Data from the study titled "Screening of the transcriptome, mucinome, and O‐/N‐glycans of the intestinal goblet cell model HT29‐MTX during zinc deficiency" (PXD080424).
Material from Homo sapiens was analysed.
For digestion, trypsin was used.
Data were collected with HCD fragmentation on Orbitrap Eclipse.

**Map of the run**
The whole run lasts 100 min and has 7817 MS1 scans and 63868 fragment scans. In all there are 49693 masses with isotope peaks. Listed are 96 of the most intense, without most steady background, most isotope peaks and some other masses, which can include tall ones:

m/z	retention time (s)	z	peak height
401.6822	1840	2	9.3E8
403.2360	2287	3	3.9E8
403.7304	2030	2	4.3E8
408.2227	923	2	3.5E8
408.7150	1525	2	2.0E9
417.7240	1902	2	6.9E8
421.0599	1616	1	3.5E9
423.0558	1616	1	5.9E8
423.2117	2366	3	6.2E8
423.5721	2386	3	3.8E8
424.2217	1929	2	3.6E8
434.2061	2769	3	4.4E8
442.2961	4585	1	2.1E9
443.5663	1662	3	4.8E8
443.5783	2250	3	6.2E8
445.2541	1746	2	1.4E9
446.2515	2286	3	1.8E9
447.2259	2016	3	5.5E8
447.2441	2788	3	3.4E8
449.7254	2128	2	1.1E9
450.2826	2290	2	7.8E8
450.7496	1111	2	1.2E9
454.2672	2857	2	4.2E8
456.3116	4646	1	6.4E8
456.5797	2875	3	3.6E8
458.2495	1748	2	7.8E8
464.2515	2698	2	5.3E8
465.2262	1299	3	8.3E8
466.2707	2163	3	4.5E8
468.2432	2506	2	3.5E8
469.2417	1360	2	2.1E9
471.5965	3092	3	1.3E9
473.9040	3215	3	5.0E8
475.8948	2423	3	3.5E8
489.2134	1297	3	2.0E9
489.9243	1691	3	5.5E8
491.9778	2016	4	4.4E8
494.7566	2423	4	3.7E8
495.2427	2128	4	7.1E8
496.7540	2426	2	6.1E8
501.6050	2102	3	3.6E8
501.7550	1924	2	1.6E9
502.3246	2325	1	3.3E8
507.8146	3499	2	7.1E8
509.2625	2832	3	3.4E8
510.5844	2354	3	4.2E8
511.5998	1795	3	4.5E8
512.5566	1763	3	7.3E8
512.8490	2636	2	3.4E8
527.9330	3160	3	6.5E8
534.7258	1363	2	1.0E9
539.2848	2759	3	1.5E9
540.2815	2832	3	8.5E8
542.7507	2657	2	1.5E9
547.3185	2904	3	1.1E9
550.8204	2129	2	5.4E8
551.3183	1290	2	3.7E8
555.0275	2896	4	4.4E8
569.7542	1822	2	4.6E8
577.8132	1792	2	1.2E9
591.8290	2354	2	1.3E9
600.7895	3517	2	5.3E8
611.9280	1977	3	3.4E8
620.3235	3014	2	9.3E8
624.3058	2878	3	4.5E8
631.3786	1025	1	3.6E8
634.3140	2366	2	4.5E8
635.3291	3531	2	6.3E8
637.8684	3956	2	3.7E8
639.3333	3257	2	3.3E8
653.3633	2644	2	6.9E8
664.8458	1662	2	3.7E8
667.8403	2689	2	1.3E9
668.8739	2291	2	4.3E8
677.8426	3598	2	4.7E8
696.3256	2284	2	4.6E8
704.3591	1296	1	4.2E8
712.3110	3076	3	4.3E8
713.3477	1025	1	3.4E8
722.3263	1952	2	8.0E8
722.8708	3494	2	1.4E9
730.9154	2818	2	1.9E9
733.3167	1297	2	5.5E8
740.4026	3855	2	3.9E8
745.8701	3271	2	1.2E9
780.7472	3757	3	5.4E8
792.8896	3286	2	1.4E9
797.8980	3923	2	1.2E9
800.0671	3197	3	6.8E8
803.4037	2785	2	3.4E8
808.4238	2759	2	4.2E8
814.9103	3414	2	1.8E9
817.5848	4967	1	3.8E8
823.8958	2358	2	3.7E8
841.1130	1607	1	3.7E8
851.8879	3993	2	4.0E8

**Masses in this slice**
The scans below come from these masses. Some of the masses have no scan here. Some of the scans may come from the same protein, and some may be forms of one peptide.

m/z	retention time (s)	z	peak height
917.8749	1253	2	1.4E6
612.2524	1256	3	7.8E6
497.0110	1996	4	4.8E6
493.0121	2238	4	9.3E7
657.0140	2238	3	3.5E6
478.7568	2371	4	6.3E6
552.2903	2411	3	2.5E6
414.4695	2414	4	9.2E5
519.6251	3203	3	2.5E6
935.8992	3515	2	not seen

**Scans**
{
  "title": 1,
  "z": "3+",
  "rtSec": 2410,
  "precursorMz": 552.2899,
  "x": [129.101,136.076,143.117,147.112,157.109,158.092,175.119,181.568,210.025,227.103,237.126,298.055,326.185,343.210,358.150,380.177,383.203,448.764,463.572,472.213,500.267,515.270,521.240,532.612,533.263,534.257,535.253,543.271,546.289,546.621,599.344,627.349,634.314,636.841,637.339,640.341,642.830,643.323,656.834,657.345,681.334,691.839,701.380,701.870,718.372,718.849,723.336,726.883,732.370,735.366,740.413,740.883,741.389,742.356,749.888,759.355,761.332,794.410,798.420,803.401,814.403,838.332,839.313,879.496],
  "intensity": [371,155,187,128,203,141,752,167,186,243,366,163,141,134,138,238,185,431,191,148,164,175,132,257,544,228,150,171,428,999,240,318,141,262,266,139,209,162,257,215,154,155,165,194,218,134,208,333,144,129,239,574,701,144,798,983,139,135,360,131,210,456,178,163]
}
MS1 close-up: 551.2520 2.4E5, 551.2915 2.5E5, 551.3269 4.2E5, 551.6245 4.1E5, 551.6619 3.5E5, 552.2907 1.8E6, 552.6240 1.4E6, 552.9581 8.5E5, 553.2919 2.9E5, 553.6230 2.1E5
Fragment annotation:
157.109 → y1-H2O
158.092 → y1-NH3
175.119 → y1
227.103 → internal-PE
326.185 → y3-NH3
343.210 → y3
380.177 → y7^2+
383.203 → b3
448.764 → b7^2+
533.263 → y5
546.289 → precursor-H2O^3+
546.621 → precursor-NH3^3+
636.841 → y11^2+
637.339 → y11^2+ isotope
656.834 → b11^2+
732.370 → b13-NH3^2+
740.413 → b6
740.883 → b13^2+
741.389 → b13^2+ isotope
749.888 → y13^2+
759.355 → y7
879.496 → b7-NH3
First choice: RPEMLLRPESCPAR - more likely than not
Source protein: Agrin (AGRN, O00468), if the peptide is right

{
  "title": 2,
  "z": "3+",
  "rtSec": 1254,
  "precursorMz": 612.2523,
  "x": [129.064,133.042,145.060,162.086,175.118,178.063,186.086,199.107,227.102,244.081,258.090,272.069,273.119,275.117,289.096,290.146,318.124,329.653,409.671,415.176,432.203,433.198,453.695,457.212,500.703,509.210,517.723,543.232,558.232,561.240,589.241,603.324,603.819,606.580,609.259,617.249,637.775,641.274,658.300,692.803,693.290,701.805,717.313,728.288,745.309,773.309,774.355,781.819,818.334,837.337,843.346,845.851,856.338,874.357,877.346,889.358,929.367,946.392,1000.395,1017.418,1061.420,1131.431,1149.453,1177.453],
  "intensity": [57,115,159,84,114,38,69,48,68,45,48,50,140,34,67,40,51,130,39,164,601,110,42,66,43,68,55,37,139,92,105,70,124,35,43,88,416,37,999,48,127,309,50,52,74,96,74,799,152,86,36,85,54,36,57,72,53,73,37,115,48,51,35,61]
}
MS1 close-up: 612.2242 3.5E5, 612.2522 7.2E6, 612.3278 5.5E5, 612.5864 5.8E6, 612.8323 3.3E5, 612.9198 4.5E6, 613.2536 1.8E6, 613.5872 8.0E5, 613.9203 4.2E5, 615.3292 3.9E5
Fragment annotation:
133.042 → imm(C(cam))
145.060 → b2
175.118 → y1
186.086 → internal-GQ
199.107 → internal-PE-CO
227.102 → internal-PE
258.090 → internal-C[Carbamidomethyl]P
273.119 → b3
289.096 → internal-QC[Carbamidomethyl]
318.124 → y2-NH3
329.653 → y5^2+
409.671 → y6^2+
415.176 → y3-NH3
432.203 → y3
500.703 → b9-NH3^2+
509.210 → b9^2+
543.232 → y4-H2O
561.240 → y4
606.580 → precursor-NH3^3+
609.259 → y9^2+
637.775 → y10^2+
641.274 → y5-NH3
658.300 → y5
692.803 → y11-H2O^2+
693.290 → y11-NH3^2+
701.805 → y11^2+
773.309 → y12-NH3^2+
781.819 → y12^2+
818.334 → y6
837.337 → y13-NH3^2+
845.851 → y13^2+
874.357 → y14^2+
889.358 → b8
929.367 → y7-NH3
946.392 → y7
1000.395 → b9-NH3
1017.418 → b9
1061.420 → y8
1149.453 → a10
1177.453 → b10
First choice: SGQC[Carbamidomethyl]QGRDQC[Carbamidomethyl]PEPC[Carbamidomethyl]R - almost certain
Source protein: Agrin (AGRN, O00468)

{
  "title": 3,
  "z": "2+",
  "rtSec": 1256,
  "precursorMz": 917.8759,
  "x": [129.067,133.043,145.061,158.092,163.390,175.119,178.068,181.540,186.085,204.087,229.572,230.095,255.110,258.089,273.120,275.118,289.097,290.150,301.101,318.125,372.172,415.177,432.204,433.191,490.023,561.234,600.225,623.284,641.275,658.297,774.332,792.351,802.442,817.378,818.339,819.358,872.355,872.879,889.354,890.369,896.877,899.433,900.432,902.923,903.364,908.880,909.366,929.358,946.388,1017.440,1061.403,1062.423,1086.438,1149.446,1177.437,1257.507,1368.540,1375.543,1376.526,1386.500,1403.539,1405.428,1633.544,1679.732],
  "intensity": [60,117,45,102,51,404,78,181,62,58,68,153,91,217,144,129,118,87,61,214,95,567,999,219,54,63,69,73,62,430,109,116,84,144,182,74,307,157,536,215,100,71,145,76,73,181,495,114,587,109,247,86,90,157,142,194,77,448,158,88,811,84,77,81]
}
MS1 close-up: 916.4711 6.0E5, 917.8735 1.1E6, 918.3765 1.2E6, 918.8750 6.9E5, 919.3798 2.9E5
Same neutral mass as scan 2, at another charge and at about the same time. The peaks in common include that scan's b10, y1, y3, y4, y5, y6, y7 and y8.
Fragment annotation:
133.043 → imm(C(cam))
145.061 → b2
158.092 → y1-NH3
175.119 → y1
186.085 → internal-GQ
230.095 → internal-C[Carbamidomethyl]P-CO
255.110 → b3-H2O
258.089 → internal-C[Carbamidomethyl]P
273.120 → b3
289.097 → internal-QC[Carbamidomethyl]
318.125 → y2-NH3
415.177 → y3-NH3
432.204 → y3
561.234 → y4
600.225 → b6-H2O
641.275 → y5-NH3
658.297 → y5
774.332 → b7
818.339 → y6
889.354 → b8
908.880 → precursor-H2O^2+
909.366 → precursor-NH3^2+
929.358 → y7-NH3
946.388 → y7
1061.403 → y8
1149.446 → a10
1177.437 → b10
1257.507 → y10-NH3
1375.543 → a12
1386.500 → b12-NH3
1403.539 → b12
First choice: SGQC[Carbamidomethyl]QGRDQC[Carbamidomethyl]PEPC[Carbamidomethyl]R - almost certain
Source protein: Agrin (AGRN, O00468)

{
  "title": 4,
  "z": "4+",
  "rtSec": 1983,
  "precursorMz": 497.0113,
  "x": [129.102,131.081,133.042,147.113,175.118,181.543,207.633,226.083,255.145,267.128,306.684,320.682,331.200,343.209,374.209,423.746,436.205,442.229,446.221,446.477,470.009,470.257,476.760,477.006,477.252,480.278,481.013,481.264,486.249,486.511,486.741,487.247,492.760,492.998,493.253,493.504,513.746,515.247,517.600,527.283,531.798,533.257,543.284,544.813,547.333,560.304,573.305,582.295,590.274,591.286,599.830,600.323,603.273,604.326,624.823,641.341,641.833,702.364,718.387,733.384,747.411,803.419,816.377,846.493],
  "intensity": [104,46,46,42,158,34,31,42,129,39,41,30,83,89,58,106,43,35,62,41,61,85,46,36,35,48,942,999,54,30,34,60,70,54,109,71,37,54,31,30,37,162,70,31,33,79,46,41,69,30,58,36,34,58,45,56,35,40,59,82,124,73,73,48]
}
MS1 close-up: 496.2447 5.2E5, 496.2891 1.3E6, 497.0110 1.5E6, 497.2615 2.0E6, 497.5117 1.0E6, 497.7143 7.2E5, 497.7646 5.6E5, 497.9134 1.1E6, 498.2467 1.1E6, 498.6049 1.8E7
Fragment annotation:
133.042 → imm(C(cam))
175.118 → y1
207.633 → b3^2+
320.682 → b5^2+
343.209 → y3
442.229 → b7-NH3^2+
481.013 → precursor-CH4SO^4+
481.264 → precursor-CH4SO^4+ isotope
486.741 → y8^2+
492.760 → precursor-NH3^4+
543.284 → y9^2+
590.274 → y5
599.830 → y10^2+
733.384 → b12-NH3^2+
816.377 → y7
First choice: TRRPEM[Oxidation]LLRPESC[Carbamidomethyl]PAR - highly likely
Source protein: Agrin (AGRN, O00468)

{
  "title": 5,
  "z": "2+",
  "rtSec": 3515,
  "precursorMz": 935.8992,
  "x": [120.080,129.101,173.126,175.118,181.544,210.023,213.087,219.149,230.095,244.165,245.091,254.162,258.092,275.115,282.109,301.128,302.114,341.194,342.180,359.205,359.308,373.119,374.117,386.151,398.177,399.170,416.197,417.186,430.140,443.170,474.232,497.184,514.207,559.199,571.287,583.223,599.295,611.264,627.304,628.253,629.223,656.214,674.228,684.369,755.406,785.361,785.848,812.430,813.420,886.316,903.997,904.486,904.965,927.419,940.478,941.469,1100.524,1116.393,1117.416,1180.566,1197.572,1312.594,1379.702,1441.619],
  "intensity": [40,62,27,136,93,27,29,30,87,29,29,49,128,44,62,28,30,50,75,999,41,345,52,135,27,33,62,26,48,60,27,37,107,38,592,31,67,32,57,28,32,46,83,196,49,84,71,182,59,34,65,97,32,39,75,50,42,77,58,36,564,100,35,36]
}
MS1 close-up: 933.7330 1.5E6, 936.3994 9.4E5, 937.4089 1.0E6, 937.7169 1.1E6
Fragment annotation:
120.080 → imm(F)
175.118 → y1
213.087 → internal-DP
230.095 → internal-PC[Carbamidomethyl]-CO
245.091 → b2
258.092 → internal-PC[Carbamidomethyl]
302.114 → b3
341.194 → y3-H2O
342.180 → y3-NH3
359.205 → y3
373.119 → internal-PC[Carbamidomethyl]D
386.151 → internal-PC[Carbamidomethyl]Q
399.170 → b4
430.140 → internal-GPC[Carbamidomethyl]D
443.170 → internal-PC[Carbamidomethyl]QG
474.232 → y4
514.207 → internal-PC[Carbamidomethyl]QGA
559.199 → b5
571.287 → y5
599.295 → y11^2+
656.214 → b6-H2O
674.228 → b6
684.369 → y6
755.406 → y7
812.430 → y8
940.478 → y9
1100.524 → y10
1116.393 → b10
1197.572 → y11
1312.594 → y12
First choice: FD[Dehydrated]GPC[Carbamidomethyl]DPC[Carbamidomethyl]QGALPDPSR - highly likely
Source protein: Agrin (AGRN, O00468)

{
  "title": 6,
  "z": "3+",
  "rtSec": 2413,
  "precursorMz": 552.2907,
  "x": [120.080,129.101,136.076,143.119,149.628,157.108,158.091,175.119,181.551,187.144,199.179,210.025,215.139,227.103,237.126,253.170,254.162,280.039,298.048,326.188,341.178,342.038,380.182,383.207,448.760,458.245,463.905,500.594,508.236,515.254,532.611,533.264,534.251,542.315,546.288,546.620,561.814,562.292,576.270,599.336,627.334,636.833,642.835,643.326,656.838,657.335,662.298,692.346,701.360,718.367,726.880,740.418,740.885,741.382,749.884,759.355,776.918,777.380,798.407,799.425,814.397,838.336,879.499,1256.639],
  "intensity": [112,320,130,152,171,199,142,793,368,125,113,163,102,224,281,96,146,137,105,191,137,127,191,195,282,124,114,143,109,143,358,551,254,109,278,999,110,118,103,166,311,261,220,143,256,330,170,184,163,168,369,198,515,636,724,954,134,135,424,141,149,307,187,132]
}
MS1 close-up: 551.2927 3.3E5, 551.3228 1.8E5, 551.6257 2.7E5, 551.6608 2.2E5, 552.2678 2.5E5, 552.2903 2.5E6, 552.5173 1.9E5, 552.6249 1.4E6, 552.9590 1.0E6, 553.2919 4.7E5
Fragment annotation:
157.108 → y1-H2O
158.091 → y1-NH3
175.119 → y1
227.103 → internal-PE
254.162 → b2
326.188 → y3-NH3
380.182 → y7^2+
383.207 → b3
448.760 → b7^2+
515.254 → y5-H2O
533.264 → y5
546.288 → precursor-H2O^3+
546.620 → precursor-NH3^3+
561.814 → b9^2+
599.336 → a5
627.334 → b5
636.833 → y11^2+
656.838 → b11^2+
657.335 → b11^2+ isotope
662.298 → y6
692.346 → y12-H2O^2+
701.360 → y12^2+
740.418 → b6
740.885 → b13^2+
741.382 → y13-NH3^2+
749.884 → y13^2+
759.355 → y7
879.499 → b7-NH3
First choice: RPEMLLRPESCPAR - almost certain
Source protein: Agrin (AGRN, O00468)

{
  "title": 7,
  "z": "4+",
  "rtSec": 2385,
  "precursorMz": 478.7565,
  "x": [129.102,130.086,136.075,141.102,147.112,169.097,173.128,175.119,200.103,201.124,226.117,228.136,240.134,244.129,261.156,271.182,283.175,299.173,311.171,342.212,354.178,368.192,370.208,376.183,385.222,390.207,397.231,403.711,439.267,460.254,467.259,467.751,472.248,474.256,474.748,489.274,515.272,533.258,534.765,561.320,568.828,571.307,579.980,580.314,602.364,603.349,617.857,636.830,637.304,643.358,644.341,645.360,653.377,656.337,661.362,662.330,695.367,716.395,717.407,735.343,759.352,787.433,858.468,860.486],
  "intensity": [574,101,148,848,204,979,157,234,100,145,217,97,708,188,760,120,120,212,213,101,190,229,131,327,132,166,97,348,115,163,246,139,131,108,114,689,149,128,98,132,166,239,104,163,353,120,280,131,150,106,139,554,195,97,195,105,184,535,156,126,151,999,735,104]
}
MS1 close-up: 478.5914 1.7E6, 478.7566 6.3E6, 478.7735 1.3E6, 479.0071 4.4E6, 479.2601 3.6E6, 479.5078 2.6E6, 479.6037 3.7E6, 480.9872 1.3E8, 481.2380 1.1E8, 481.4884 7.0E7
Compared with scan 6, this peptide measures about 257.15 Da heavier. The peaks in common include that scan's y1, y5, y7 and y11^2+.
Fragment annotation:
175.119 → y1
385.222 → b9^3+
397.231 → b3-NH3
474.256 → precursor-H2O^4+
533.258 → y5
568.828 → b9-NH3^2+
571.307 → y10^2+
636.830 → y11^2+
759.352 → y7
First choice: TRRPEMLLRPESCPAR - more likely than not
Source protein: Agrin (AGRN, O00468), if the peptide is right

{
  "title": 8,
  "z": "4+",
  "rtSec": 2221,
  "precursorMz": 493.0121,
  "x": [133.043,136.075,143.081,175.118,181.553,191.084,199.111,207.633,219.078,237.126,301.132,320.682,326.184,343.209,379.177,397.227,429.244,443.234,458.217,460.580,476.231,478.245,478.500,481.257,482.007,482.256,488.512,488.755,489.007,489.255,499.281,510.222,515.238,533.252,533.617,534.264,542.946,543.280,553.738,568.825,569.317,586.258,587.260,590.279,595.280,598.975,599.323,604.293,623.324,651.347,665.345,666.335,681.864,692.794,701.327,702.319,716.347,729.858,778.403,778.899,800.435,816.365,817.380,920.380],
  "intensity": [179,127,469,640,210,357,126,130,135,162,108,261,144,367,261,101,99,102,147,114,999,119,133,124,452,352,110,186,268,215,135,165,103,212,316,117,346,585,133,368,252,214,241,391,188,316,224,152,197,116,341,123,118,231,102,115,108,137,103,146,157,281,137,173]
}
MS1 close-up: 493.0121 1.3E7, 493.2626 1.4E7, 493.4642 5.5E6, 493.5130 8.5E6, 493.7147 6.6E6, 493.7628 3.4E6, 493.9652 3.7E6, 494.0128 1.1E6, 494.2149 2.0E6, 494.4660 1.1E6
Against scan 4, the neutral mass is about 16.00 Da lighter. Recurring here: scan 4's b3^2+, b5^2+, y1, y3, y5, y7 and y9^2+.
Fragment annotation:
133.043 → imm(C(cam))
175.118 → y1
207.633 → b3^2+
320.682 → b5^2+
326.184 → y3-NH3
343.209 → y3
397.227 → b3-NH3
488.512 → precursor-H2O^4+
488.755 → precursor-NH3^4+
489.007 → precursor-NH3^4+ isotope
489.255 → precursor-NH3^4+ 2nd isotope
499.281 → b8^2+
534.264 → y9-H2O^2+
542.946 → b13^3+
543.280 → y9^2+
568.825 → b9-NH3^2+
590.279 → y5
598.975 → b15^3+
623.324 → y15^3+
665.345 → y11^2+
681.864 → b11-NH3^2+
729.858 → y12^2+
778.403 → y13^2+
778.899 → y13^2+ isotope
816.365 → y7
First choice: TRRPEMLLRPESC[Carbamidomethyl]PAR - almost certain
Source protein: Agrin (AGRN, O00468)

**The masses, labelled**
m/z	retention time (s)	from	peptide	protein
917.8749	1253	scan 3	SGQC[Carbamidomethyl]QGRDQC[Carbamidomethyl]PEPC[Carbamidomethyl]R	AGRN
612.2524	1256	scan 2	SGQC[Carbamidomethyl]QGRDQC[Carbamidomethyl]PEPC[Carbamidomethyl]R	AGRN
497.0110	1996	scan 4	TRRPEM[Oxidation]LLRPESC[Carbamidomethyl]PAR	AGRN
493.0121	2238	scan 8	TRRPEMLLRPESC[Carbamidomethyl]PAR	AGRN
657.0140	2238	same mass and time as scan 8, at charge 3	TRRPEMLLRPESC[Carbamidomethyl]PAR	AGRN
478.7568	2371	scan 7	TRRPEMLLRPESCPAR (uncertain)	AGRN, if the peptide is right
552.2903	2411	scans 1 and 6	RPEMLLRPESCPAR	AGRN
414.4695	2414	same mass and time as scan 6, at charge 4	RPEMLLRPESCPAR	AGRN
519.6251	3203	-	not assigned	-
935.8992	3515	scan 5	FD[Dehydrated]GPC[Carbamidomethyl]DPC[Carbamidomethyl]QGALPDPSR	AGRN

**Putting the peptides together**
- Scans 2, 3, 4, 5, 6 and 8: 4 peptides of Agrin (AGRN, O00468). These scans cover residues 313-329, 337-352 and 386-400 of its 2068 residues. Scans 1 and 7 may belong here too.